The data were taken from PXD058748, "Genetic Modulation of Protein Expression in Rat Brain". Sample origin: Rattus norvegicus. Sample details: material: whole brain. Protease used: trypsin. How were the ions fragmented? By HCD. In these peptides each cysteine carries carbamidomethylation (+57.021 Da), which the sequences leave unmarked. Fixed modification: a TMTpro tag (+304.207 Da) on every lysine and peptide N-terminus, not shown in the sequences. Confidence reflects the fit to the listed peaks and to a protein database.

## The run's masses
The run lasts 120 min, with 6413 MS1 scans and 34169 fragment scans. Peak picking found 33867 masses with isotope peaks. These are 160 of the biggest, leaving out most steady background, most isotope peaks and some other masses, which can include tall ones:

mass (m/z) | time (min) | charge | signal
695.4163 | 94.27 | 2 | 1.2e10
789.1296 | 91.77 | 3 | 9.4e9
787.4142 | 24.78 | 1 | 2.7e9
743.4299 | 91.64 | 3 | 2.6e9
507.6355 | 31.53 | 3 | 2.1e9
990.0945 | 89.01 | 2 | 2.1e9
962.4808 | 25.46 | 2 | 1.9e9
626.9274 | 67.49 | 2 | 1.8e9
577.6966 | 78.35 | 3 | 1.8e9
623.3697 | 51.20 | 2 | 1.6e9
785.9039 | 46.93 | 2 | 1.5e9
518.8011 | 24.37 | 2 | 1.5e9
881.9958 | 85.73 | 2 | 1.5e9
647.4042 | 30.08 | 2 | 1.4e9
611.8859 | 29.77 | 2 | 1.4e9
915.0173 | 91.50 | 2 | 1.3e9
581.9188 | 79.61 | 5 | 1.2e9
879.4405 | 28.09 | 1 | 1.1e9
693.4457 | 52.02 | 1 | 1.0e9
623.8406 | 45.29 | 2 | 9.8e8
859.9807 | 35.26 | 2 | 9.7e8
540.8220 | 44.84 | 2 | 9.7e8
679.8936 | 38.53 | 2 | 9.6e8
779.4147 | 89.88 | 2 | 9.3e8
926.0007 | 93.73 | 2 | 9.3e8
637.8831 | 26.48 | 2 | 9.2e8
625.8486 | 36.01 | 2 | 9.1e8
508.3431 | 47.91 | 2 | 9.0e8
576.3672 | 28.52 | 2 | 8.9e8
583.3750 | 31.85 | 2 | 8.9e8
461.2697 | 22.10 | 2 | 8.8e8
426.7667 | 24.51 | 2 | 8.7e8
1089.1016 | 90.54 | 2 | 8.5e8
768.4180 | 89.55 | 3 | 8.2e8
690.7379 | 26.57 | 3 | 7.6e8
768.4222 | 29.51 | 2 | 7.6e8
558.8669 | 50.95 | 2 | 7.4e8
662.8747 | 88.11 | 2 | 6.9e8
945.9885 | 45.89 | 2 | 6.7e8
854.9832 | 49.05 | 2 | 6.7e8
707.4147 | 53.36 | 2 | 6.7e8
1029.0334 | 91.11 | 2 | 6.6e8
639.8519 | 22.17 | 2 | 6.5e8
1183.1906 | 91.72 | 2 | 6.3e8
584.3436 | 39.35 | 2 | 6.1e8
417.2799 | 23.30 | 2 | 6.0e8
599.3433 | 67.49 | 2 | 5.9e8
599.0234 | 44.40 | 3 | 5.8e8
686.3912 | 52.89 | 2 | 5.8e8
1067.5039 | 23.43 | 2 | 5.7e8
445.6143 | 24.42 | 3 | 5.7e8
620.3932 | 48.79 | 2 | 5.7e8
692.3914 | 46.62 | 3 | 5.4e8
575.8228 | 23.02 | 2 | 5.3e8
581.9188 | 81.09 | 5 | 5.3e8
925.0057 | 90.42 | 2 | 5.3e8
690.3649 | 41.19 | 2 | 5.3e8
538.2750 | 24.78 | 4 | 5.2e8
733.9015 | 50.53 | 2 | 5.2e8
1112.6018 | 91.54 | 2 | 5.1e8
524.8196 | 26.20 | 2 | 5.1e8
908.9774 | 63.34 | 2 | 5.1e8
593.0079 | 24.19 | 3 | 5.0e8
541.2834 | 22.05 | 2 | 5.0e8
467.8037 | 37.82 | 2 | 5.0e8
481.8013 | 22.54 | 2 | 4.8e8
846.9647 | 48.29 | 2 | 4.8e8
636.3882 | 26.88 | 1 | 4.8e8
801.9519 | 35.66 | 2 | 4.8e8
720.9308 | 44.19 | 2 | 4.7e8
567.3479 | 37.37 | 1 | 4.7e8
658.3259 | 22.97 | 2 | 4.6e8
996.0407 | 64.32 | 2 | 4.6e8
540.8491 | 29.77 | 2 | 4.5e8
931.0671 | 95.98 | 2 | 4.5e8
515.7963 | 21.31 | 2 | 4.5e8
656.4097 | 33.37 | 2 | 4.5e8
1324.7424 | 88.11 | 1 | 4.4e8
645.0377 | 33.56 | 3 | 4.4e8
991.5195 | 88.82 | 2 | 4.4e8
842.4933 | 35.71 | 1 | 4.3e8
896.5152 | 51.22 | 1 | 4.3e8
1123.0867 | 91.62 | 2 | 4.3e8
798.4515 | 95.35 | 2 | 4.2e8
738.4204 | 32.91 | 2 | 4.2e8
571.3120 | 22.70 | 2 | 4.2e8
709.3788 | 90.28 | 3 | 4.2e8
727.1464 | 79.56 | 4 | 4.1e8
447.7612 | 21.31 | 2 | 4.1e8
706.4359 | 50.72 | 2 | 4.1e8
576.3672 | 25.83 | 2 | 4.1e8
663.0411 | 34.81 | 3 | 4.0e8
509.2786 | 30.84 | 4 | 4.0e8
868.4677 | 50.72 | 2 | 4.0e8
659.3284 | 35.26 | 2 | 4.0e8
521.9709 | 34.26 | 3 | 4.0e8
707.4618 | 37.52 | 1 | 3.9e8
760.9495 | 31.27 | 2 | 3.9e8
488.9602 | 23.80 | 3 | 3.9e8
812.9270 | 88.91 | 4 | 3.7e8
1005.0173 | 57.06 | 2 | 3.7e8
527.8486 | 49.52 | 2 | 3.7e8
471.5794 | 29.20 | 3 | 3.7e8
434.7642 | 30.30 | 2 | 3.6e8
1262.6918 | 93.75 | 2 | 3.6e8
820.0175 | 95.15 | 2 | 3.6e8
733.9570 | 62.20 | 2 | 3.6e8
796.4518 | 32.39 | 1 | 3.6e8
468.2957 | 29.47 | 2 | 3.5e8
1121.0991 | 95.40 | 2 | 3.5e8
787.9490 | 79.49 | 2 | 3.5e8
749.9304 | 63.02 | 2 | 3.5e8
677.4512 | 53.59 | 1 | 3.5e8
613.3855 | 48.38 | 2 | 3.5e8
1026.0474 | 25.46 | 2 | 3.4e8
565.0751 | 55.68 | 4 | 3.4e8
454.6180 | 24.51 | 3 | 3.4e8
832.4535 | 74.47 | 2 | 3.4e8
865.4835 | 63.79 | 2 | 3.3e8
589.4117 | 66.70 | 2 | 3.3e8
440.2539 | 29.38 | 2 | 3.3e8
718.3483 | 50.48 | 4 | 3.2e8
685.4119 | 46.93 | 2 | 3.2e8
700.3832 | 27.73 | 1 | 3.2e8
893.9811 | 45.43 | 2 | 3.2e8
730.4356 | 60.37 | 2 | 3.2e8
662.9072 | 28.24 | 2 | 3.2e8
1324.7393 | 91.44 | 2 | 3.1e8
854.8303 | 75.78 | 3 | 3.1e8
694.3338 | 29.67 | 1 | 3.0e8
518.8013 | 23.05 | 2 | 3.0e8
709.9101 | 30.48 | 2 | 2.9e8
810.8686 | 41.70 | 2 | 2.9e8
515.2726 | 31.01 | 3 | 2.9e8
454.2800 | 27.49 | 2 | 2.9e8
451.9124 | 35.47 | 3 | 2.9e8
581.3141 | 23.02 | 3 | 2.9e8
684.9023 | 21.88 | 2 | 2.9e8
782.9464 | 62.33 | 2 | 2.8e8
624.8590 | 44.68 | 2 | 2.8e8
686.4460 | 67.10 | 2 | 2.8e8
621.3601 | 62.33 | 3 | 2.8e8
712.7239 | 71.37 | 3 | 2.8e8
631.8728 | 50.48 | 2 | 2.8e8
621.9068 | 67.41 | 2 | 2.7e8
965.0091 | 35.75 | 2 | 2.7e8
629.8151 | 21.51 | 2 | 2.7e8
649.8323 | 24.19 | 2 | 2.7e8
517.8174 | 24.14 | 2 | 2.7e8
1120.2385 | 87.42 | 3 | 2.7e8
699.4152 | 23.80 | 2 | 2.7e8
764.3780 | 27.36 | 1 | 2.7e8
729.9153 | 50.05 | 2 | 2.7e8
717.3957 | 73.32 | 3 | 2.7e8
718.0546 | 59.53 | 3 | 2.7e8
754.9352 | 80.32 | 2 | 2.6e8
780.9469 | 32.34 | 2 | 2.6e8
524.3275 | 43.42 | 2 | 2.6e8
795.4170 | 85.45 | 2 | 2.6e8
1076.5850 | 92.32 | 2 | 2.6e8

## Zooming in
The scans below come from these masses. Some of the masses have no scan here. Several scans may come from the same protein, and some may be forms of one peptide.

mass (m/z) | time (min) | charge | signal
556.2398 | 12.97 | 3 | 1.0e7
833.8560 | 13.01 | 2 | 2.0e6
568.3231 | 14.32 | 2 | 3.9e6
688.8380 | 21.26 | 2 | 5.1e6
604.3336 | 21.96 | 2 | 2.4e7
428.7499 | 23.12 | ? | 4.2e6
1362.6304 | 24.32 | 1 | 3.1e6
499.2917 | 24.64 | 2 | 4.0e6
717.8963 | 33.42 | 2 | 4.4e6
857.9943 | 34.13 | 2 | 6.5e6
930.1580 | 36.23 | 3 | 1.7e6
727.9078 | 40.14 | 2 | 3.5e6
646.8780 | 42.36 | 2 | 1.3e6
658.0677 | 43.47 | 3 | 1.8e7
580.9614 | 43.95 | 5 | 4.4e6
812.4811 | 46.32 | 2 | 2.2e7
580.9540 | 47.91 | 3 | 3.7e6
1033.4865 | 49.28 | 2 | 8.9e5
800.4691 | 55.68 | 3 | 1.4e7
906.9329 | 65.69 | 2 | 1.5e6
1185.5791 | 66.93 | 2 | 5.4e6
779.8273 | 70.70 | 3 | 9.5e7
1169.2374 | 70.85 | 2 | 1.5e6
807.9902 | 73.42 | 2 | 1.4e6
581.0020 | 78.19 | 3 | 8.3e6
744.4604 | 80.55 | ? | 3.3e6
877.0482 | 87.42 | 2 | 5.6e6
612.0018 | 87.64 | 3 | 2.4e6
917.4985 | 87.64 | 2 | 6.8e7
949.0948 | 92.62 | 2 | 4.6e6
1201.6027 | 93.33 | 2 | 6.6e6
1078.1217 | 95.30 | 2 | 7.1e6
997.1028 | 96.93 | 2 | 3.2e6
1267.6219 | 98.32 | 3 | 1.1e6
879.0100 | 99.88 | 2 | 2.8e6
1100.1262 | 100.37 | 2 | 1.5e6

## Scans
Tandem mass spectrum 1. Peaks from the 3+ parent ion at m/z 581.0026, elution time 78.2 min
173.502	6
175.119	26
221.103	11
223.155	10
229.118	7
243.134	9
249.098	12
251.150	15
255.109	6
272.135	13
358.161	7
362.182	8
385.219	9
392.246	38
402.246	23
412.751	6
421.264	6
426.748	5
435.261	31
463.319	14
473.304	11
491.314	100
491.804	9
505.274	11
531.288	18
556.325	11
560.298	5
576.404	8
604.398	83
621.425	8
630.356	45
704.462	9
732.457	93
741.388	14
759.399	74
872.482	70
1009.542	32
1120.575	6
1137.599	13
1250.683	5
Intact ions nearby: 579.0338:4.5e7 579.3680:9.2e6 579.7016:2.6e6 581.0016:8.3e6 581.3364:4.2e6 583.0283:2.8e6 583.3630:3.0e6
Top candidate: SVIQHLEVELNR (confidence 0.99)
Protein: Kinesin heavy chain isoform 5C (Kif5c, P56536)
Peak assignments: b(2) at 491.314, b(4) at 732.457, b(3) at 604.398, y(6) at 759.399, y(7) at 872.482, y(5) at 630.356, b(1) at 392.246, y(8) at 1009.542, b(5) 2+ at 435.261, y(1) at 175.119, y(3) at 402.246, y(4) at 531.288, HL internal at 251.150, y(6)-H2O at 741.388, a(2) at 463.319, y(2)-NH3 at 272.135, y(9) at 1137.599, b(7) 2+ at 556.325, y(8) 2+ at 505.274, b(2)-H2O at 473.304, HL-CO internal at 223.155, LE internal at 243.134, a(4) at 704.462, b(6) 2+ at 491.804, y(3)-NH3 at 385.219, a(3) at 576.404, EV internal at 229.118, EVE internal at 358.161, y(9)-NH3 at 1120.575, b(5)-NH3 2+ at 426.748, y(10) at 1250.683, y(9)-H2O 2+ at 560.298

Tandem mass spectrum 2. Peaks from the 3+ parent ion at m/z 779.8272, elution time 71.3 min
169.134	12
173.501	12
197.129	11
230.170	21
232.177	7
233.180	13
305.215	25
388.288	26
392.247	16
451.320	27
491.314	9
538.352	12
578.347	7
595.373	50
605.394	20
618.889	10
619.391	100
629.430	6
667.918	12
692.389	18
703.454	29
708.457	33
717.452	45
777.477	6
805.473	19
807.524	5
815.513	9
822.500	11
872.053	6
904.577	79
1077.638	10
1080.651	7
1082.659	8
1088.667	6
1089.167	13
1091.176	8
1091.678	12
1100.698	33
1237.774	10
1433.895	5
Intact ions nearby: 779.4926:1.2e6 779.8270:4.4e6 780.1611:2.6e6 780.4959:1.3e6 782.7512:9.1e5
Top candidate: SVSNLKPVPVIGSK (confidence 0.99)
Protein: Saccharopine dehydrogenase-like oxidoreductase (Sccpdh, Q6AY30)
Peak assignments: b(6) 2+ at 619.391, y(6) at 904.577, y(3) at 595.373, b(8) 2+ at 717.452, y(4) at 708.457, y(8) at 1100.698, y(1) at 451.320, whole tag at 305.215, b(5) at 805.473, b(4) at 692.389, b(1) at 392.247, y(2) at 538.352, b(7) 2+ at 667.918, PV-CO internal at 169.134, PV internal at 197.129, b(6) at 1237.774, b(2) at 491.314, b(10) 2+ at 815.513, b(3) at 578.347, a(5) at 777.477, KPV internal at 629.430, b(11) 2+ at 872.053, y(5) at 807.524, b(8) at 1433.895

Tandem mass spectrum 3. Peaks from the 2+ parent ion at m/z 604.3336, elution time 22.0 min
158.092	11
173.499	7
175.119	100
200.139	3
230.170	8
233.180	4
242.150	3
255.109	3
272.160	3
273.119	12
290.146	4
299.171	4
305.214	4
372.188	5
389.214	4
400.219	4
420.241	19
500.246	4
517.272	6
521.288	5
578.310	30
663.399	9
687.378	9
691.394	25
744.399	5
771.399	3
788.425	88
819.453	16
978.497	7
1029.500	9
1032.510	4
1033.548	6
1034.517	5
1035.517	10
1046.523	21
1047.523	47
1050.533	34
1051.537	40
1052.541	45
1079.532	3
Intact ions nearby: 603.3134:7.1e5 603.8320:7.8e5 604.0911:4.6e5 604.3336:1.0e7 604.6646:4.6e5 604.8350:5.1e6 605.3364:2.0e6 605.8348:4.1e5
Top candidate: DTGIQVDR (confidence 0.99)
Protein: Nitric oxide synthase 1 (Nos1, D3ZEW7)
Peak assignments: y(1) at 175.119, y(7) at 788.425, b(3) at 578.310, b(4) at 691.394, b(1) at 420.241, b(5) at 819.453, y(2)-NH3 at 273.119, y(1)-NH3 at 158.092, a(4) at 663.399, y(6) at 687.378, b(7) at 1033.548, y(4) at 517.272, b(2) at 521.288, y(3)-NH3 at 372.188, y(2) at 290.146, TGIQ internal at 400.219, y(3) at 389.214, GIQ internal at 299.171, whole tag at 305.214, y(4)-NH3 at 500.246, IQ internal at 242.150, TGI internal at 272.160, y(7)-NH3 at 771.399

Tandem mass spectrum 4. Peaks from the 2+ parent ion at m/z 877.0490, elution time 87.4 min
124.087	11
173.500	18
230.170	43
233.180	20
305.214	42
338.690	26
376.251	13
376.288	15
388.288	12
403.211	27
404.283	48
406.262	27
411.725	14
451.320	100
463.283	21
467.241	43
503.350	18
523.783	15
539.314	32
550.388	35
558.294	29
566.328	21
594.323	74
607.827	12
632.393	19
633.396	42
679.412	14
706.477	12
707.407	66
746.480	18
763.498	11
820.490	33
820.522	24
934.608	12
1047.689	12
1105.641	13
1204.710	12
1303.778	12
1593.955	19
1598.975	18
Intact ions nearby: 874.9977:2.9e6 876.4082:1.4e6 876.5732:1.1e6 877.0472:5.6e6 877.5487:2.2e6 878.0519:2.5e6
Top candidate: TGMIILGGGVVK (confidence 0.99)
Protein: Deoxyhypusine synthase (Dhps, Q6AY53)
Peak assignments: y(1) at 451.320, b(3) at 594.323, b(4) at 707.407, whole tag at 305.214, y(2) at 550.388, b(5) at 820.490, b(1) at 406.262, y(6) at 820.522, b(2) at 463.283, a(3) at 566.328, a(4) at 679.412, y(4) at 706.477, y(5) at 763.498

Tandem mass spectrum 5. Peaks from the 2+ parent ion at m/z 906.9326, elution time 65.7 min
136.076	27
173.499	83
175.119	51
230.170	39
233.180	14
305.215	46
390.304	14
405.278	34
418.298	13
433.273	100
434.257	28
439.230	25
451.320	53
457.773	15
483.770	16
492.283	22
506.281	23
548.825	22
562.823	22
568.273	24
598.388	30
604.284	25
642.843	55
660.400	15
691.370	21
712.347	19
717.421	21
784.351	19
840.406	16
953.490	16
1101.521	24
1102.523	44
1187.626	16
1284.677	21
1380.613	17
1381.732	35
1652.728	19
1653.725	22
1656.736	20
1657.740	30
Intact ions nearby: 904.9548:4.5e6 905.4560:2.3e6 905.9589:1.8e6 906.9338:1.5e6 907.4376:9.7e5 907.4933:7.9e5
Top candidate: EYDQLYEEYTR (confidence 0.99)
Protein: Phosphatidylinositol 3-kinase regulatory subunit beta (Pik3r2, Q63788)
Peak assignments: y(1) at 175.119, whole tag at 305.215, b(1) at 434.257, imm Y at 136.076, y(3) at 439.230, y(8) at 1101.521, y(4) at 568.273, b(3) at 712.347, b(4) at 840.406, b(5) at 953.490

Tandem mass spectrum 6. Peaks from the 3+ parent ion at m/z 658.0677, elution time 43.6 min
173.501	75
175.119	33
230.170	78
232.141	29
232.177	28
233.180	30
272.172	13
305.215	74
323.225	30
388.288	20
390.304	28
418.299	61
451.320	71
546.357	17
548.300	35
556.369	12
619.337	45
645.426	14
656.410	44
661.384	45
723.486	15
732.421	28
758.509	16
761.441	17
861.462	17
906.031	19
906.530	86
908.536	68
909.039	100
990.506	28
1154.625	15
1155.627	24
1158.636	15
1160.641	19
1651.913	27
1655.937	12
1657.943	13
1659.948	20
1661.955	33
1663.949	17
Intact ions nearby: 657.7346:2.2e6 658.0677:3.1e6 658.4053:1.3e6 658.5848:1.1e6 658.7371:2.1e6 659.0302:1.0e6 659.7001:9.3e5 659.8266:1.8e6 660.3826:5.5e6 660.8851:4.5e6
Top candidate: LQDAEEVKK (confidence 0.99)
Protein: Kinesin heavy chain isoform 5C (Kif5c, P56536)
Peak assignments: whole tag at 305.215, y(1) at 451.320, b(1) at 418.299, b(3) at 661.384, y(6) 2+ at 656.410, b(4) at 732.421, b(6) at 990.506, a(1) at 390.304, b(8) 2+ at 761.441, b(2) at 546.357, b(5) at 861.462, y(4) 2+ at 556.369

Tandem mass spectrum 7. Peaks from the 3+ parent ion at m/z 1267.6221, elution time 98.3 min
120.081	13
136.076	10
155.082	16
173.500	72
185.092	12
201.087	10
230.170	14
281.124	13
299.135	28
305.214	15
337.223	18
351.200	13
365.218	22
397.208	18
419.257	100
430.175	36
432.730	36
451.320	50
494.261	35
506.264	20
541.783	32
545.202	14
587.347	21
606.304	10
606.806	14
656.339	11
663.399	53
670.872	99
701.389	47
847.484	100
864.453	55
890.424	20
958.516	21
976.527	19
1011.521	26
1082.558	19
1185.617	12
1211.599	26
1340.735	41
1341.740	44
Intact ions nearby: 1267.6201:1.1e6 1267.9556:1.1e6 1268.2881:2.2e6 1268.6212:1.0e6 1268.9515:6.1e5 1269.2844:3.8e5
Top candidate: NPANYFAEVEQMAFDPSNMPPGIEPSPDK (confidence 0.90)
Protein: Catalase (Cat, P04762)
Peak assignments: b(1) at 419.257, y(5) at 847.484, y(10) 2+ at 670.872, b(5) at 864.453, y(3) at 663.399, y(1) at 451.320, b(4) at 701.389, y(10) iso1 at 1341.740, y(10) at 1340.735, PSNM internal at 430.175, PPGIE internal at 494.261, PSN internal at 299.135, b(8) at 1211.599, b(6) at 1011.521, PPGI internal at 365.218, b(3) at 587.347, y(6)-H2O at 958.516, b(7) at 1082.558, y(6) at 976.527, PGIE internal at 397.208, PG internal at 155.082, whole tag at 305.214, imm F at 120.081, PSN-H2O internal at 281.124, PS internal at 185.092, AE internal at 201.087, imm Y at 136.076

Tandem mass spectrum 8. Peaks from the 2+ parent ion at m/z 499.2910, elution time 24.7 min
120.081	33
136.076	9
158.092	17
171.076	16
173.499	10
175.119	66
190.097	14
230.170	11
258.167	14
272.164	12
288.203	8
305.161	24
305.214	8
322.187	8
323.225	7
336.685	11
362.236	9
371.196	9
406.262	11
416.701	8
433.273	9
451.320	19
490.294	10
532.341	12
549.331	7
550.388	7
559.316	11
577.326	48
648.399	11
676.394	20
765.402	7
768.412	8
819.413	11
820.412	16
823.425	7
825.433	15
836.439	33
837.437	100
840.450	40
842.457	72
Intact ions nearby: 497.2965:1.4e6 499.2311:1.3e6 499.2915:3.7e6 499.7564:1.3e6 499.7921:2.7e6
Top candidate: GAGSVFR (confidence 0.99)
Protein: Large ribosomal subunit protein uL2 (Rpl8, P62919)
Peak assignments: y(1) at 175.119, b(4) at 577.326, imm F at 120.081, y(2)-NH3 at 305.161, b(5) at 676.394, y(1)-NH3 at 158.092, b(4)-H2O at 559.316, a(5) at 648.399, b(3) at 490.294, b(1) at 362.236, b(2) at 433.273, whole tag at 305.214, y(2) at 322.187, a(4) at 549.331

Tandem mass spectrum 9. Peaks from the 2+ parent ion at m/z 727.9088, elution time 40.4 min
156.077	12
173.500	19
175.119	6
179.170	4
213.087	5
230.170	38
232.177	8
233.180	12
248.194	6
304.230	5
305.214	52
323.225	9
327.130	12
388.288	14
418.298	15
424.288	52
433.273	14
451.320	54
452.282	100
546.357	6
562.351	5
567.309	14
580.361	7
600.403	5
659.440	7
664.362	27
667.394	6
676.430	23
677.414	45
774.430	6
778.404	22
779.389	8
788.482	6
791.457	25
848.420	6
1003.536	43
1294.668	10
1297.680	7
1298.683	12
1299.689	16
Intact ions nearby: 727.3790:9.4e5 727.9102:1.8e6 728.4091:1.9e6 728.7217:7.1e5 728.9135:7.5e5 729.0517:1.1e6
Top candidate: FPDNPEK (confidence 0.99)
Protein: Beta-catenin-like protein 1 (Ctnnbl1, Q4V8K2)
Peak assignments: b(1) at 452.282, y(1) at 451.320, a(1) at 424.288, whole tag at 305.214, y(3) at 677.414, y(6) at 1003.536, b(3) at 664.362, y(4) at 791.457, b(4) at 778.404, PDN internal at 327.130, y(2) at 580.361, y(4)-NH3 at 774.430, y(2)-H2O at 562.351, PD internal at 213.087

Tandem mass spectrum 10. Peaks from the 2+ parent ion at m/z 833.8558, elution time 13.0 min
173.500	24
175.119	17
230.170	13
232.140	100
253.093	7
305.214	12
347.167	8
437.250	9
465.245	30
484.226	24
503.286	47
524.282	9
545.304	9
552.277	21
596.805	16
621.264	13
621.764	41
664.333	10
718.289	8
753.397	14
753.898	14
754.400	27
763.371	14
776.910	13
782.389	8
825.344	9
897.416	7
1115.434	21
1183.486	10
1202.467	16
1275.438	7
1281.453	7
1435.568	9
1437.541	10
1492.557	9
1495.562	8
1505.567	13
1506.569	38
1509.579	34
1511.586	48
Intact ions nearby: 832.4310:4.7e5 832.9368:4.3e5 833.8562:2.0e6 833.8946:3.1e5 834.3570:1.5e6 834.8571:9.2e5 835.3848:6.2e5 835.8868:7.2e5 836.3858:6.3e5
Top candidate: CSPNMCEHDGR (confidence 0.99)
Protein: Contactin-associated protein 1 (Cntnap1, P97846)
Peak assignments: y(2) at 232.140, b(1) at 465.245, y(4) at 484.226, y(9) at 1115.434, b(2) at 552.277, y(1) at 175.119, y(10) at 1202.467, b(4) at 763.371, whole tag at 305.214, b(7) at 1183.486, a(2) at 524.282, b(9) at 1435.568, p-NH3 2+ at 825.344, a(1) at 437.250, b(9) 2+ at 718.289, y(3) at 347.167, HD internal at 253.093

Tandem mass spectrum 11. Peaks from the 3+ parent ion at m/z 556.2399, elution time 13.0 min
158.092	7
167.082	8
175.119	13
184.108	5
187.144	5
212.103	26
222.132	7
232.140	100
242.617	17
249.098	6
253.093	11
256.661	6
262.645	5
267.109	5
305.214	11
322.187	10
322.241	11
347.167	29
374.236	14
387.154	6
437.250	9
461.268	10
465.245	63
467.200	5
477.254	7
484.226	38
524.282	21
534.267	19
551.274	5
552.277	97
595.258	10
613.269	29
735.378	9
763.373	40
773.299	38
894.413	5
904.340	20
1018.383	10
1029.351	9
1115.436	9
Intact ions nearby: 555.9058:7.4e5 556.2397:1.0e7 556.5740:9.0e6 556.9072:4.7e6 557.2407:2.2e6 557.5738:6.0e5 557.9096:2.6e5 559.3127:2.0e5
Same neutral mass as scan 10, at another charge and at about the same time. Shared peaks include that scan's b(1), b(2), b(4), y(1), y(2), y(3), y(4) and y(9).
Top candidate: CSPNMCEHDGR (confidence 0.99)
Protein: Contactin-associated protein 1 (Cntnap1, P97846)
Peak assignments: y(2) at 232.140, b(2) at 552.277, b(1) at 465.245, b(4) at 763.373, y(6) at 773.299, y(4) at 484.226, y(3) at 347.167, y(5) at 613.269, PN internal at 212.103, a(2) at 524.282, y(7) at 904.340, b(2)-H2O at 534.267, y(4) 2+ at 242.617, y(1) at 175.119, HD internal at 253.093, whole tag at 305.214, y(5)-H2O at 595.258, y(8) at 1018.383, a(1) at 437.250, y(9) at 1115.436, a(4) at 735.378, y(1)-NH3 at 158.092, EH-H2O internal at 249.098, y(6) 2+ at 387.154, b(5) at 894.413, y(4)-NH3 at 467.200, PN-CO internal at 184.108, EH internal at 267.109

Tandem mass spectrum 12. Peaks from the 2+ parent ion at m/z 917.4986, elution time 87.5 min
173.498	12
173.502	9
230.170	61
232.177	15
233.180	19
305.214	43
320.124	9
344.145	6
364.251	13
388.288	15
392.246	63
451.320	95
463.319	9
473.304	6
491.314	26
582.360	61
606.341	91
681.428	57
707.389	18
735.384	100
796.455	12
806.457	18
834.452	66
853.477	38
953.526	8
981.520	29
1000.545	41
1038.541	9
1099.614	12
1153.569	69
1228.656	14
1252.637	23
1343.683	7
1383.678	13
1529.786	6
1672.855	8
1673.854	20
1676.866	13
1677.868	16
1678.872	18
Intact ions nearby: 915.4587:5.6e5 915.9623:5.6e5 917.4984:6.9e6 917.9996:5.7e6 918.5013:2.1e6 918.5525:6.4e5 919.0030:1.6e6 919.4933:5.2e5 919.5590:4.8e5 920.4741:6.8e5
Top candidate: SVDEVFGDVMK (confidence 0.99)
Protein: UMP-CMP kinase (Cmpk1, Q4KM73)
Peak assignments: b(4) at 735.384, y(1) at 451.320, b(3) at 606.341, b(8) at 1153.569, b(5) at 834.452, b(1) at 392.246, y(2) at 582.360, y(3) at 681.428, whole tag at 305.214, y(6) at 1000.545, y(5) at 853.477, b(6) at 981.520, b(2) at 491.314, b(9) at 1252.637, a(4) at 707.389, a(5) at 806.457, y(8) at 1228.656, a(1) at 364.251, b(10) at 1383.678, y(7) at 1099.614, y(4) at 796.455, FGD internal at 320.124, a(2) at 463.319, b(7) at 1038.541, a(6) at 953.526, y(9) at 1343.683, b(2)-H2O at 473.304, VDE internal at 344.145

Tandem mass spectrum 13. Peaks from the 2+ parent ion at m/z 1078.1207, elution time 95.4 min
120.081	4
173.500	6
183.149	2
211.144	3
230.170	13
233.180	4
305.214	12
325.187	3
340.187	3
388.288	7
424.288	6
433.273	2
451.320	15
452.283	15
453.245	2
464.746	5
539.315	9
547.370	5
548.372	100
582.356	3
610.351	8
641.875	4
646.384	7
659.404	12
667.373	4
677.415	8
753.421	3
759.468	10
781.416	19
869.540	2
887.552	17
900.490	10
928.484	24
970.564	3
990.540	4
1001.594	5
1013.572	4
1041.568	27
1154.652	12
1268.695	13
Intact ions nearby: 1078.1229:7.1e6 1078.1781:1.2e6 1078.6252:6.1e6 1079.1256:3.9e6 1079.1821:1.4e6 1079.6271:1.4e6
Top candidate: FSAGNFLINPLEPK (confidence 0.99)
Protein: SRSF protein kinase 1 (Srpk1, A0A9K3Y6Q8)
Peak assignments: y(2) at 548.372, b(7) at 1041.568, b(6) at 928.484, b(5) at 781.416, y(5) at 887.552, y(1) at 451.320, b(1) at 452.283, b(9) at 1268.695, b(8) at 1154.652, whole tag at 305.214, y(3)-H2O at 659.404, a(6) at 900.490, b(2) at 539.315, b(3) at 610.351, y(3) at 677.415, a(1) at 424.288, y(6) at 1001.594, b(4) at 667.373, a(7) at 1013.572, imm F at 120.081, INP internal at 325.187, PLE internal at 340.187, a(5) at 753.421, PL internal at 211.144, a(3) at 582.356, PL-CO internal at 183.149, y(5)-H2O at 869.540

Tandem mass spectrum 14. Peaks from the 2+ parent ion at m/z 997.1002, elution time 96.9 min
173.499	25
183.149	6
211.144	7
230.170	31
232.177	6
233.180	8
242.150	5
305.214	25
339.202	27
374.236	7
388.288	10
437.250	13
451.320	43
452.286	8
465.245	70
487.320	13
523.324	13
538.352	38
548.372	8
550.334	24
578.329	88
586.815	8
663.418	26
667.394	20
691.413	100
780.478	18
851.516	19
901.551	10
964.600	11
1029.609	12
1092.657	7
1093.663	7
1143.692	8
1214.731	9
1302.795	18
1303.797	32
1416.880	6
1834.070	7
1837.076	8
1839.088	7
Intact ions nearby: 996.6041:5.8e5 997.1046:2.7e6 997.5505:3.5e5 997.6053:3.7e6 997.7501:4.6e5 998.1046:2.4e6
Top candidate: CLLPLQLALESK (confidence 0.99)
Protein: ARFGEF family member 3 (Arfgef3, A0A8I5ZMK5)
Peak assignments: b(3) at 691.413, b(2) at 578.329, b(1) at 465.245, y(1) at 451.320, y(2) at 538.352, PLQ internal at 339.202, a(3) at 663.418, whole tag at 305.214, a(2) at 550.334, y(3) at 667.394, y(5) at 851.516, y(4) at 780.478, y(9) at 1302.795, a(1) at 437.250, PLQLA internal at 523.324, b(6) at 1029.609, y(6) at 964.600, b(5) at 901.551, LPLQ internal at 452.286, y(7) iso1 at 1093.663, y(7) at 1092.657, LP internal at 211.144, LP-CO internal at 183.149, LQ internal at 242.150

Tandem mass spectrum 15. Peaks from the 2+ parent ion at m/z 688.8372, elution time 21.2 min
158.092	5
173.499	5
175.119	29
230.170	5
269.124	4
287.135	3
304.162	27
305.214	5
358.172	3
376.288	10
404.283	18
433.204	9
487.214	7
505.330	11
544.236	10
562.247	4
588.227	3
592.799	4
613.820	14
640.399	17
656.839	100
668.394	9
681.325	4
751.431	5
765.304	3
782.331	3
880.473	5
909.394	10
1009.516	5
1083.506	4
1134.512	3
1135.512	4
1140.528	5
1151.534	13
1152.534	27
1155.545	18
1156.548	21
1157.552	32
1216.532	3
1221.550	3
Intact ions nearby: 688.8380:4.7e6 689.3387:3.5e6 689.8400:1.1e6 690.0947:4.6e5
Top candidate: VTYM(ox)EEER (confidence 0.99)
Protein: Heat shock 70 kDa protein 4 (Hspa4, O88600)
Peak assignments: p-CH4SO 2+ at 656.839, y(1) at 175.119, y(2) at 304.162, b(1) at 404.283, a(3) at 640.399, b(2) at 505.330, a(1) at 376.288, y(4)-H2O at 544.236, y(7)-CH4SO at 909.394, b(3) at 668.394, y(3) at 433.204, y(1)-NH3 at 158.092, whole tag at 305.214, b(6)-CH4SO at 1009.516, b(5)-CH4SO at 880.473, b(4)-CH4SO at 751.431, y(4) at 562.247, y(2)-NH3 at 287.135

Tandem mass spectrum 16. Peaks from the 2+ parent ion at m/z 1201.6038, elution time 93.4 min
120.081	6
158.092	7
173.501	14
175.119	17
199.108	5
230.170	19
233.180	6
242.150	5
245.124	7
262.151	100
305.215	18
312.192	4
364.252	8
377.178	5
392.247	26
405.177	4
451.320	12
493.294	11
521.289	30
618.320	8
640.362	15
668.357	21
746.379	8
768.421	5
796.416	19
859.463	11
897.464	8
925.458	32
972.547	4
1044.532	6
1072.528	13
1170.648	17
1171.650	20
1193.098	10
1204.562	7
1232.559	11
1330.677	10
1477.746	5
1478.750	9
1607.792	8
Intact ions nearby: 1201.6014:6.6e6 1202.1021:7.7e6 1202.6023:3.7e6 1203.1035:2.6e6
Top candidate: SEFQEFCPTILQQLDSR (confidence 0.99)
Protein: Metal cation symporter ZIP14 (Slc39a14, A0A8I6ABU1)
Peak assignments: y(2) at 262.151, b(5) at 925.458, b(2) at 521.289, b(1) at 392.247, b(3) at 668.357, y(10) iso1 at 1171.650, b(4) at 796.416, whole tag at 305.215, y(10) at 1170.648, y(1) at 175.119, a(3) at 640.362, b(6) at 1072.528, y(7) at 859.463, b(7) at 1232.559, a(2) at 493.294, y(11) at 1330.677, p-NH3 2+ at 1193.098, a(1) at 364.252, y(5) at 618.320, a(5) at 897.464, y(6) at 746.379, y(2)-NH3 at 245.124, y(1)-NH3 at 158.092, a(7) at 1204.562, imm F at 120.081, a(6) at 1044.532, y(3) at 377.178, LQ internal at 242.150, y(12) at 1477.746, PT internal at 199.108, a(4) at 768.421, EFQ internal at 405.177, PTI internal at 312.192, y(8) at 972.547

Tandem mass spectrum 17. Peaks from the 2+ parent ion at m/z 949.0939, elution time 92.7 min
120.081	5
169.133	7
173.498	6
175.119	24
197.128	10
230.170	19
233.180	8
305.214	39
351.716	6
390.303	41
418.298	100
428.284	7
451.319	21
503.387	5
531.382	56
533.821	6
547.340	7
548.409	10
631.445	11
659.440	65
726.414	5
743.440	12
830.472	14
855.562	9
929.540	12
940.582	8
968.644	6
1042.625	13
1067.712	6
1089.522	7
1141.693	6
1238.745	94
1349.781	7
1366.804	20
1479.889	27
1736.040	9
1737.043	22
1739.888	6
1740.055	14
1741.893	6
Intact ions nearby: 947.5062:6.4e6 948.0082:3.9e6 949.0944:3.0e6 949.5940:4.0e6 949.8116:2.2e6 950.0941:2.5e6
Top candidate: LLQPVIVSPSGTILR (confidence 0.99)
Protein: Syntaxin-binding protein 5 (Stxbp5, Q9WU70)
Peak assignments: b(1) at 418.298, y(12) at 1238.745, b(3) at 659.440, b(2) at 531.382, a(1) at 390.303, whole tag at 305.214, y(14) at 1479.889, y(1) at 175.119, y(13) at 1366.804, y(8) at 830.472, y(10) at 1042.625, y(7) at 743.440, y(9) at 929.540, a(3) at 631.445, PV internal at 197.128, b(5) at 855.562, p-NH3 2+ at 940.582, y(13)-NH3 at 1349.781, PV-CO internal at 169.133, b(6) at 968.644, y(11) at 1141.693, b(7) at 1067.712, a(2) at 503.387, y(7)-NH3 at 726.414

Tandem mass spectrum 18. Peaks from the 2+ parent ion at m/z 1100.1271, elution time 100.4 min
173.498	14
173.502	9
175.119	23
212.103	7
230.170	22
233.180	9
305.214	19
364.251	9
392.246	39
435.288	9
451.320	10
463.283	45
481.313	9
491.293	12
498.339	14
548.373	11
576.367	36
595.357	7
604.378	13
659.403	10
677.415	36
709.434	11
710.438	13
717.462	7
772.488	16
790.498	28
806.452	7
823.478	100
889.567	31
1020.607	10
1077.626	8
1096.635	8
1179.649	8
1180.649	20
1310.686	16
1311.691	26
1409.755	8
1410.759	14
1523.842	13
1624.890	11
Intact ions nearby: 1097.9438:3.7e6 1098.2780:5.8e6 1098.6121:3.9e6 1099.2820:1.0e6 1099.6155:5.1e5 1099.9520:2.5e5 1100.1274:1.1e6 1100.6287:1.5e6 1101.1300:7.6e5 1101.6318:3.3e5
Top candidate: SALTLVMGALDNPNPILR (confidence 0.99)
Protein: HEAT repeat containing 5B (Heatr5b, A0ABK0LGW6)
Peak assignments: y(7) at 823.478, b(2) at 463.283, b(1) at 392.246, b(4) at 677.415, b(3) at 576.367, b(6) at 889.567, b(5) at 790.498, y(1) at 175.119, whole tag at 305.214, y(12) at 1310.686, b(5)-H2O at 772.488, y(4) at 498.339, y(13) iso1 at 1410.759, a(3) at 548.373, y(6) at 709.434, b(4)-H2O at 659.403, b(7) at 1020.607, a(2) at 435.288, y(4)-NH3 at 481.313, a(1) at 364.251, b(8) at 1077.626, y(13) at 1409.755, y(11) at 1179.649, NP internal at 212.103, y(5)-NH3 at 595.357, y(7)-NH3 at 806.452

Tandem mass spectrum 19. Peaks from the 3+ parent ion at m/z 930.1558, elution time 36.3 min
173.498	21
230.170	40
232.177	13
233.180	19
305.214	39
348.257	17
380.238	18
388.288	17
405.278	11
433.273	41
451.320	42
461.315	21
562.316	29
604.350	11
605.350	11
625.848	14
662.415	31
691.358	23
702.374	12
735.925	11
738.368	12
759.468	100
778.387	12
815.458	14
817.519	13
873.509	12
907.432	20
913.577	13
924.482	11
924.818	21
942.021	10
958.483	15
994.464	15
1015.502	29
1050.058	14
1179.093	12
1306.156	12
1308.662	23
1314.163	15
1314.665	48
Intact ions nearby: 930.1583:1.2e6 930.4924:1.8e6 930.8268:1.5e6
Top candidate: QEESESPVERPLTENPPNK (confidence 0.99)
Protein: SRSF protein kinase 1 (Srpk1, A0A9K3Y6Q8)
Peak assignments: y(4) at 759.468, y(1) at 451.320, b(1) at 433.273, whole tag at 305.214, y(3) at 662.415, b(2) at 562.316, b(15) 2+ at 1015.502, b(3) at 691.358, p-NH3 3+ iso1 at 924.818, b(5) at 907.432, y(4) 2+ at 380.238, b(6) at 994.464, b(14) 2+ at 958.483, b(4) at 778.387, y(5) at 873.509, b(10) 2+ at 738.368, a(1) at 405.278, p-NH3 3+ at 924.482

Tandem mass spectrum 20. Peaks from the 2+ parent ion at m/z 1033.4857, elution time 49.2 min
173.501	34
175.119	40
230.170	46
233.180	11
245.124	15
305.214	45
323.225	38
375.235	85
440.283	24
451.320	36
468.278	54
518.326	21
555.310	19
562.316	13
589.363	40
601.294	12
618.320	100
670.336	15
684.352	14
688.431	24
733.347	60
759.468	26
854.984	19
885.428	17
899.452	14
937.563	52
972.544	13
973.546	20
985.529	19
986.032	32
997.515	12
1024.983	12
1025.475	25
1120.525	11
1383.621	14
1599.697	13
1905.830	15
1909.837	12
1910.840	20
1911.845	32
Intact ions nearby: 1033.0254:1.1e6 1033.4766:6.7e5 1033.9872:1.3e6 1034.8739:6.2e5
Top candidate: YSESNFSVDDQDLSR (confidence 0.99)
Protein: ARFGEF family member 3 (Arfgef3, A0A8I5ZMK5)
Peak assignments: y(5) at 618.320, y(3) at 375.235, y(6) at 733.347, b(1) at 468.278, whole tag at 305.214, y(1) at 175.119, a(1) at 440.283, b(2) at 555.310, b(5) at 885.428, y(2)-NH3 at 245.124, b(3) at 684.352, y(5)-NH3 at 601.294

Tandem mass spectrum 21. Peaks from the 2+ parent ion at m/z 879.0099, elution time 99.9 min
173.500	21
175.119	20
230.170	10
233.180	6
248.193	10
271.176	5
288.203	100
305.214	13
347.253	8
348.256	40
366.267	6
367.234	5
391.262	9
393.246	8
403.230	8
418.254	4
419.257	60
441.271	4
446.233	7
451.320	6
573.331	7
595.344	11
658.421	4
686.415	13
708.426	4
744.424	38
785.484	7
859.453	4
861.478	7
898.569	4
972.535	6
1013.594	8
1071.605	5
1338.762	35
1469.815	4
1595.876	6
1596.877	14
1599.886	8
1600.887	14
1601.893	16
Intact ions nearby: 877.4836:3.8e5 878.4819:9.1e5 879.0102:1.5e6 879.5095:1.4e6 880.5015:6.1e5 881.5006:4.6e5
Top candidate: NPGLVLDIVEDLR (confidence 0.99)
Protein: Deoxyhypusine synthase (Dhps, Q6AY53)
Peak assignments: y(2) at 288.203, b(1) at 419.257, y(6) at 744.424, y(12) at 1338.762, y(1) at 175.119, whole tag at 305.214, b(4) at 686.415, PGLVLD internal at 595.344, a(1) at 391.262, b(7) at 1013.594, y(3) at 403.230, b(3) at 573.331, b(5) at 785.484, y(8) at 972.535, y(9) at 1071.605, PGLV internal at 367.234, y(2)-NH3 at 271.176, y(7) at 859.453, b(11) at 1469.815, LVLD internal at 441.271, b(6) at 898.569, a(4) at 658.421

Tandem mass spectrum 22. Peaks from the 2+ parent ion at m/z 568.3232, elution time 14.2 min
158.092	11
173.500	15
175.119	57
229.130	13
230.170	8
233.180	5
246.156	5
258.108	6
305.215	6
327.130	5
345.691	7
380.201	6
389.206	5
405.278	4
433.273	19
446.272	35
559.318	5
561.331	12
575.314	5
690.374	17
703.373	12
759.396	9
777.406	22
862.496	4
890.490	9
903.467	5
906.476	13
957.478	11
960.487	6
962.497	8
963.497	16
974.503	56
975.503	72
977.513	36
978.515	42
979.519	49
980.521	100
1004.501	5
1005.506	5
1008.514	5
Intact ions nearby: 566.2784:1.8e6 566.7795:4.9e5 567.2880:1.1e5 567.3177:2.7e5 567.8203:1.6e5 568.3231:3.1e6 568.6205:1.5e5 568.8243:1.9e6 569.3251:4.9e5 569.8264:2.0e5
Top candidate: QQESLAR (confidence 0.99)
Protein: 2-oxoisovalerate dehydrogenase subunit alpha, mitochondrial (Bckdha, P11960)
Peak assignments: y(1) at 175.119, y(4) at 446.272, b(4) at 777.406, b(1) at 433.273, b(3) at 690.374, y(2)-NH3 at 229.130, b(2) at 561.331, y(6) at 703.373, y(1)-NH3 at 158.092, b(4)-H2O at 759.396, b(5) at 890.490, whole tag at 305.215, y(2) at 246.156, p-H2O 2+ at 559.318, y(5) at 575.314, a(1) at 405.278, a(5) at 862.496

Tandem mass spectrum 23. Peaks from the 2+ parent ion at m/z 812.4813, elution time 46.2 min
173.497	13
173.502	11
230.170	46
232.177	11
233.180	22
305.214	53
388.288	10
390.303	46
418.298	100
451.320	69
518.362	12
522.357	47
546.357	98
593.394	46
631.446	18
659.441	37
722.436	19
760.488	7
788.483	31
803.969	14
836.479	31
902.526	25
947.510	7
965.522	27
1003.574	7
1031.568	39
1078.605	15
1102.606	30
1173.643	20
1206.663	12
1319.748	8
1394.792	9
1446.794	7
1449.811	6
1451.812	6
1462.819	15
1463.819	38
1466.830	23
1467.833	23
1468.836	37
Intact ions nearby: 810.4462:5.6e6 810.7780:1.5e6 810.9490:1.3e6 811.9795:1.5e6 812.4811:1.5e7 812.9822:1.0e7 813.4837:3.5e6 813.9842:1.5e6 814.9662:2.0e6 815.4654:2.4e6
Top candidate: LQIENEAAK (confidence 0.99)
Protein: Kinesin heavy chain isoform 5C (Kif5c, P56536)
Peak assignments: b(1) at 418.298, b(2) at 546.357, y(1) at 451.320, whole tag at 305.214, y(2) at 522.357, a(1) at 390.303, y(3) at 593.394, b(6) at 1031.568, b(3) at 659.441, y(5) at 836.479, b(4) at 788.483, b(7) at 1102.606, y(6) at 965.522, b(5) at 902.526, b(8) at 1173.643, y(4) at 722.436, a(3) at 631.446, y(7) at 1078.605, p-NH3 2+ at 803.969, a(2) at 518.362, y(8) at 1206.663, y(6)-H2O at 947.510, a(6) at 1003.574, a(4) at 760.488

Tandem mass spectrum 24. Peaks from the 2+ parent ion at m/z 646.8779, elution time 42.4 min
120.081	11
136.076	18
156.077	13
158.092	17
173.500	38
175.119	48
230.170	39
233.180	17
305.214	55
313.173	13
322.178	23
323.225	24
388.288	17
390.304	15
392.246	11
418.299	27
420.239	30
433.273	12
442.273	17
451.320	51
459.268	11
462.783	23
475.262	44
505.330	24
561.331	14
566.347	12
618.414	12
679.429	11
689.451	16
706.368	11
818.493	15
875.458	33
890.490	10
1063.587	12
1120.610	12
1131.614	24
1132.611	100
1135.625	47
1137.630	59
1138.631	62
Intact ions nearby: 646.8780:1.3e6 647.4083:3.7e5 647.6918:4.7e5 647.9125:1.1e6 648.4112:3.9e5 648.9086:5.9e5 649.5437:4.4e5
Top candidate: ISLAEAGATR (confidence 0.99)
Protein: D-ribitol-5-phosphate cytidylyltransferase (Crppa, Q5S6T3)
Peak assignments: whole tag at 305.214, y(1) at 175.119, y(5) at 475.262, y(9) at 875.458, b(1) at 418.299, b(2) at 505.330, y(1)-NH3 at 158.092, b(4) at 689.451, a(1) at 390.304, b(5) at 818.493, b(3) at 618.414

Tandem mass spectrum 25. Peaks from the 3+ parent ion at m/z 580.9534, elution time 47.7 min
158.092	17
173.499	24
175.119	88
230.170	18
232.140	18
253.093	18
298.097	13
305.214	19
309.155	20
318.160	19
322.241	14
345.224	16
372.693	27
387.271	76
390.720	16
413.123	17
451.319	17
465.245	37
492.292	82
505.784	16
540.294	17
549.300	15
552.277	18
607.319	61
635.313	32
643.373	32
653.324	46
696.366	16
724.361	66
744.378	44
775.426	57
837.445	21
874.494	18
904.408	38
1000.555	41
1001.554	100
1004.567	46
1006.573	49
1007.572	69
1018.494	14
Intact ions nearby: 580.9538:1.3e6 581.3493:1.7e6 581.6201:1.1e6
Top candidate: CSTALCHDFLGR (confidence 0.99)
Protein: BTB/POZ domain-containing protein 8 (Btbd8, D4A0X3)
Peak assignments: y(1) at 175.119, y(4) at 492.292, b(4) at 724.361, y(5) at 607.319, b(3) at 653.324, y(6) at 744.378, y(7) at 904.408, b(1) at 465.245, b(3)-H2O at 635.313, y(6) 2+ at 372.693, b(5) at 837.445, whole tag at 305.214, y(2) at 232.140, b(2) at 552.277, HD internal at 253.093, y(1)-NH3 at 158.092, CHD internal at 413.123, a(4) at 696.366, y(3) at 345.224, CH internal at 298.097

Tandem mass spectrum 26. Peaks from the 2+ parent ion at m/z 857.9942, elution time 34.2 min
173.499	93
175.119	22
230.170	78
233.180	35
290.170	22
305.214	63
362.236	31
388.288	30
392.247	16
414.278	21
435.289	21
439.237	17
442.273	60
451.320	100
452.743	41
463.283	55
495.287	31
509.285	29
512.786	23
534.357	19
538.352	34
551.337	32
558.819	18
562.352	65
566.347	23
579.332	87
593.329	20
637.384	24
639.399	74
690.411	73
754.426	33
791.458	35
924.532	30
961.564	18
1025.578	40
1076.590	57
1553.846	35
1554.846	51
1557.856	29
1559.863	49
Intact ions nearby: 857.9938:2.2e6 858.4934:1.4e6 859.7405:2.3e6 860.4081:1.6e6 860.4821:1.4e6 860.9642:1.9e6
Top candidate: GTVQTGLDTSK (confidence 0.99)
Protein: Perilipin 4 (Plin4, M0R7S5)
Peak assignments: y(1) at 451.320, y(3) at 639.399, b(4) at 690.411, b(3) at 562.352, whole tag at 305.214, b(8) at 1076.590, b(2) at 463.283, y(7) at 1025.578, b(5) at 791.458, y(2) at 538.352, y(4) at 754.426, b(1) at 362.236, y(6) at 924.532, a(2) at 435.289, a(3) at 534.357, b(7) at 961.564

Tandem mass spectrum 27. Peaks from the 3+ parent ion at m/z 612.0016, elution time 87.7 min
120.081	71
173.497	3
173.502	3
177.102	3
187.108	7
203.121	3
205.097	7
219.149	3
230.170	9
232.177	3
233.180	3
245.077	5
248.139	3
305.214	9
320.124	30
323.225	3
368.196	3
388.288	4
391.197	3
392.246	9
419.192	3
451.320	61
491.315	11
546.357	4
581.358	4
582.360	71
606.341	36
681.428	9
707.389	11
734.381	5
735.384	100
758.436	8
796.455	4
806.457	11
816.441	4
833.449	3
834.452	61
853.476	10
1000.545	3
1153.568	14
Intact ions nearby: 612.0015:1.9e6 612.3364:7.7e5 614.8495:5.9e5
Same neutral mass as scan 12, in a different charge state and at about the same time. Shared peaks include that scan's b(5), b(8), y(1), y(2), y(3), y(4), y(5) and y(6).
Top candidate: SVDEVFGDVMK (confidence 0.99)
Protein: UMP-CMP kinase (Cmpk1, Q4KM73)
Peak assignments: b(4) at 735.384, imm F at 120.081, y(2) at 582.360, b(5) at 834.452, y(1) at 451.320, b(3) at 606.341, FGD internal at 320.124, b(8) at 1153.568, a(4) at 707.389, a(5) at 806.457, b(2) at 491.315, y(5) at 853.476, whole tag at 305.214, y(3) at 681.428, b(1) at 392.246, FG internal at 205.097, DE internal at 245.077, b(5)-H2O at 816.441, y(4) at 796.455, y(6) at 1000.545, FG-CO internal at 177.102, VFGD internal at 419.192

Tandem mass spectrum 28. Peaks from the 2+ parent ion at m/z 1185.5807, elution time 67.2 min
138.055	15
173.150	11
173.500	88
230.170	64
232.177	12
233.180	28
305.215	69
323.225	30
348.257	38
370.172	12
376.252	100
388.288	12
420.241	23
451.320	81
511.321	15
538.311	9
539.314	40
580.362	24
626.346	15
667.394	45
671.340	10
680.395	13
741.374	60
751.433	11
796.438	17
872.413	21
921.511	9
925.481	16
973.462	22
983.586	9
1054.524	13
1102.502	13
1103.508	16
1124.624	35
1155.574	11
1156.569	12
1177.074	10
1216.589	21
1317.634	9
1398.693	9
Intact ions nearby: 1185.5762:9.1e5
Top candidate: AYSDMTELTEEESEK (confidence 0.99)
Protein: Regulator of microtubule dynamics protein 3 (Rmdn3, Q66H15)
Peak assignments: b(1) at 376.252, y(1) at 451.320, whole tag at 305.215, b(4) at 741.374, y(3) at 667.394, b(2) at 539.314, a(1) at 348.257, y(2) at 580.362, b(6) at 973.462, b(5) at 872.413, y(4) at 796.438, b(7) iso1 at 1103.508, y(5) at 925.481, b(3) at 626.346, a(2) at 511.321, b(7) at 1102.502, y(6) at 1054.524, y(7) iso1 at 1156.569, y(7) at 1155.574, p-NH3 2+ at 1177.074

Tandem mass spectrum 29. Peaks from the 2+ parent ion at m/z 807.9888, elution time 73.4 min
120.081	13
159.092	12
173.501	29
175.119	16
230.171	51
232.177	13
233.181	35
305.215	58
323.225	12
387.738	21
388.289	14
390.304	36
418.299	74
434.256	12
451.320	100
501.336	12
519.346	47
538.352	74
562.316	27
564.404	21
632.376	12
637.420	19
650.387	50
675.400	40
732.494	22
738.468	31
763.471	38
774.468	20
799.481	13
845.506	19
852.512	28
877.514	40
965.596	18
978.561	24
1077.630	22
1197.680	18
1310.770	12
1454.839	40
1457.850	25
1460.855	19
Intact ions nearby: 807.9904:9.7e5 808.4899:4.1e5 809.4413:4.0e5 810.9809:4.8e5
Top candidate: LTMLNTVSK (confidence 0.99)
Protein: Endophilin-A2 (Sh3gl1, O35964)
Peak assignments: y(1) at 451.320, b(1) at 418.299, y(2) at 538.352, whole tag at 305.215, b(3) at 650.387, b(2) at 519.346, b(5) at 877.514, b(4) at 763.471, a(1) at 390.304, y(4) at 738.468, y(5) at 852.512, b(6) at 978.561, b(7) at 1077.630, y(3) at 637.420, y(8) at 1197.680, y(6) at 965.596, p-NH3 2+ at 799.481, b(3)-H2O at 632.376, b(2)-H2O at 501.336

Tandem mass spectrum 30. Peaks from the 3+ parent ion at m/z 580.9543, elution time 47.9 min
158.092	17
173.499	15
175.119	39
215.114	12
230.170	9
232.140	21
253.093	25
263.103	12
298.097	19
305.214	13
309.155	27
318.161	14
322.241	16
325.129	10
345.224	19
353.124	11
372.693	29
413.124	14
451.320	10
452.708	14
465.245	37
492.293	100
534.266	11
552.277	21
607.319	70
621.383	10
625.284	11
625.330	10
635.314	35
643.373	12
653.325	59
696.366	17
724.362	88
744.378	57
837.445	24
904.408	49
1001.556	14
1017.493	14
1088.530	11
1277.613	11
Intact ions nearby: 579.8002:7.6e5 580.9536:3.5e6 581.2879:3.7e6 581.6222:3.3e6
The same precursor as scan 25 and at about the same time. Recurring here: scan 25's y(1), y(2), y(3), y(4), y(5), y(6), y(6) 2+ and y(7).
Top candidate: CSTALCHDFLGR (confidence 0.99)
Protein: BTB/POZ domain-containing protein 8 (Btbd8, D4A0X3)
Peak assignments: y(4) at 492.293, b(4) at 724.362, y(5) at 607.319, b(3) at 653.325, y(6) at 744.378, y(7) at 904.408, y(1) at 175.119, b(1) at 465.245, b(3)-H2O at 635.314, y(6) 2+ at 372.693, HD internal at 253.093, b(5) at 837.445, b(2) at 552.277, y(2) at 232.140, CH internal at 298.097, y(3) at 345.224, a(4) at 696.366, y(1)-NH3 at 158.092, y(8) at 1017.493, CHD internal at 413.124, y(7) 2+ at 452.708, whole tag at 305.214, y(2)-NH3 at 215.114, DF internal at 263.103, b(2)-H2O at 534.266, y(9) at 1088.530, b(8) 2+ at 625.284, a(3) at 625.330

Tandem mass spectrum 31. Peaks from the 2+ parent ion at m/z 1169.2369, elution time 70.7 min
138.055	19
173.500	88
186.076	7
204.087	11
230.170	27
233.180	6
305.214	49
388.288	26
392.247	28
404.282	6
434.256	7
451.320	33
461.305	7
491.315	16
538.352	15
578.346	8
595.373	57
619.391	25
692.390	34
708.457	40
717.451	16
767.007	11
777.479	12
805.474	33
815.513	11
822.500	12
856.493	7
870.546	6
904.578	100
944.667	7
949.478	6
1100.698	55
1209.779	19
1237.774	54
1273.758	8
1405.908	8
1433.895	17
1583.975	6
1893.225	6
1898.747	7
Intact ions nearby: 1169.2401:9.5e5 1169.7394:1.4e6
Same neutral mass as scan 2, at another charge. Recurring here: that scan's b(8) 2+, b(10) 2+, y(1), y(2), y(3), y(4), y(6) and y(8).
Top candidate: SVSNLKPVPVIGSK (confidence 0.99)
Protein: Saccharopine dehydrogenase-like oxidoreductase (Sccpdh, Q6AY30)
Peak assignments: y(6) at 904.578, y(3) at 595.373, y(8) at 1100.698, b(6) at 1237.774, whole tag at 305.214, y(4) at 708.457, b(4) at 692.390, b(5) at 805.474, y(1) at 451.320, b(1) at 392.247, a(6) at 1209.779, b(8) at 1433.895, b(2) at 491.315, b(8) 2+ at 717.451, y(2) at 538.352, a(5) at 777.479, y(9) 2+ at 767.007, b(10) 2+ at 815.513, a(8) at 1405.908, b(3) at 578.346

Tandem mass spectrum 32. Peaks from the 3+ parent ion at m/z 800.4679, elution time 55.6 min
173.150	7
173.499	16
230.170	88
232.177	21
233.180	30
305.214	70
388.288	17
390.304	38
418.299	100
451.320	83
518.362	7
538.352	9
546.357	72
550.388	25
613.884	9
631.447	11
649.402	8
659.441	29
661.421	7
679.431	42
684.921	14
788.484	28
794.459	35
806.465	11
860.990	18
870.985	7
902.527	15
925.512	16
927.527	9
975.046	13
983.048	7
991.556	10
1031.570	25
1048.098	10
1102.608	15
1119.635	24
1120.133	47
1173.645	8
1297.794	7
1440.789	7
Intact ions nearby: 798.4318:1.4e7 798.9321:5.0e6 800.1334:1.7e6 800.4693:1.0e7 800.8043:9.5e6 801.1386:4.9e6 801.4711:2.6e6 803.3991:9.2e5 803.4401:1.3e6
Compared with scan 23, the neutral mass is about 775.43 Da heavier. The peaks in common include that scan's b(2), b(3), b(4), b(5), b(6), b(7), b(8) and y(1). Moved by the same mass: that scan's y(2) to 1297.794 (y(6) here).
Top candidate: LQIENEAAKDEVK (confidence 0.99)
Protein: Kinesin heavy chain isoform 5C (Kif5c, P56536)
Peak assignments: b(1) at 418.299, y(1) at 451.320, b(2) at 546.357, whole tag at 305.214, y(3) at 679.431, a(1) at 390.304, y(4) at 794.459, b(3) at 659.441, b(4) at 788.484, b(6) at 1031.570, y(2) at 550.388, b(10) 2+ at 860.990, b(11) 2+ at 925.512, b(7) at 1102.608, b(5) at 902.527, y(7) 2+ at 684.921, b(12) 2+ at 975.046, a(3) at 631.447, y(9) 2+ at 806.465, y(12) 2+ at 991.556, y(11) 2+ at 927.527, y(5) 2+ at 613.884, b(8) at 1173.645, y(6) 2+ at 649.402, y(10) 2+ at 870.985, y(3)-H2O at 661.421, y(12)-NH3 2+ at 983.048, a(2) at 518.362, y(6) at 1297.794

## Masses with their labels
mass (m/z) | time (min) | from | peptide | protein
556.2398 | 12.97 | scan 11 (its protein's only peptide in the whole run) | CSPNMCEHDGR | Cntnap1 (rests on one peptide)
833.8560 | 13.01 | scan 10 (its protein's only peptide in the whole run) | CSPNMCEHDGR | Cntnap1 (rests on one peptide)
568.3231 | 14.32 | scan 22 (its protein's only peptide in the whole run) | QQESLAR | Bckdha (rests on one peptide)
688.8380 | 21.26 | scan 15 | VTYM(ox)EEER | Hspa4
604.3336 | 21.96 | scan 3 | DTGIQVDR | Nos1
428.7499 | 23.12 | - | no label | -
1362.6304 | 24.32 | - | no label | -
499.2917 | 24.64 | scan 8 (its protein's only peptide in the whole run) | GAGSVFR | Rpl8 (rests on one peptide)
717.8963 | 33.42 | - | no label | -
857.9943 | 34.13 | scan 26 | GTVQTGLDTSK | Plin4
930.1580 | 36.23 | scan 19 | QEESESPVERPLTENPPNK | Srpk1
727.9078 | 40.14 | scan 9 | FPDNPEK | Ctnnbl1
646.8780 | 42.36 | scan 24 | ISLAEAGATR | Crppa
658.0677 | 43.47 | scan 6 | LQDAEEVKK | Kif5c
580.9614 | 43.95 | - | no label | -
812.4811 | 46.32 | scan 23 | LQIENEAAK | Kif5c
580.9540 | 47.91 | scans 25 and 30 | CSTALCHDFLGR | Btbd8
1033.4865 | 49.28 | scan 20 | YSESNFSVDDQDLSR | Arfgef3
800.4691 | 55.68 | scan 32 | LQIENEAAKDEVK | Kif5c
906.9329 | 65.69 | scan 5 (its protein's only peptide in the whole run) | EYDQLYEEYTR | Pik3r2 (rests on one peptide)
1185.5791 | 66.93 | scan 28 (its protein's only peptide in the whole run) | AYSDMTELTEEESEK | Rmdn3 (rests on one peptide)
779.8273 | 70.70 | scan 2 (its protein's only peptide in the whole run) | SVSNLKPVPVIGSK | Sccpdh (rests on one peptide)
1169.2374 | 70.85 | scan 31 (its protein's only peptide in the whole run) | SVSNLKPVPVIGSK | Sccpdh (rests on one peptide)
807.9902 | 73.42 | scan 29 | LTMLNTVSK | Sh3gl1
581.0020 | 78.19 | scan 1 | SVIQHLEVELNR | Kif5c
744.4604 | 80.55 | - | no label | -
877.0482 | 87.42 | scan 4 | TGMIILGGGVVK | Dhps
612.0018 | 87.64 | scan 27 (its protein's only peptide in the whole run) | SVDEVFGDVMK | Cmpk1 (rests on one peptide)
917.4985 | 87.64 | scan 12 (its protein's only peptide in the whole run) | SVDEVFGDVMK | Cmpk1 (rests on one peptide)
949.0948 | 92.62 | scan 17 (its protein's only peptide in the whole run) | LLQPVIVSPSGTILR | Stxbp5 (rests on one peptide)
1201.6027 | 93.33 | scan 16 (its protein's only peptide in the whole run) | SEFQEFCPTILQQLDSR | Slc39a14 (rests on one peptide)
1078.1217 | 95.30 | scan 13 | FSAGNFLINPLEPK | Srpk1
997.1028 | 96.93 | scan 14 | CLLPLQLALESK | Arfgef3
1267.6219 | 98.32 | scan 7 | NPANYFAEVEQMAFDPSNMPPGIEPSPDK | Cat
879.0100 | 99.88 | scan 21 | NPGLVLDIVEDLR | Dhps
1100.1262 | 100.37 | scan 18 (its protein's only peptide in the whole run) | SALTLVMGALDNPNPILR | Heatr5b (rests on one peptide)

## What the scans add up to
- Scans 1, 6, 23 and 32: 4 peptides of Kinesin heavy chain isoform 5C (Kif5c, P56536). These scans cover residues 358-369, 472-484 and 692-700 of its 955 residues.
- Scans 4 and 21: 2 peptides of Deoxyhypusine synthase (Dhps, Q6AY53). These scans cover residues 252-264 and 276-287 of its 369 residues.
- Scans 13 and 19: 2 peptides of SRSF protein kinase 1 (Srpk1, A0A9K3Y6Q8). These scans cover residues 306-324 and 473-486 of its 655 residues.
- Scans 14 and 20: 2 peptides of ARFGEF family member 3 (Arfgef3, A0A8I5ZMK5). These scans cover residues 49-60 and 587-601 of its 2171 residues.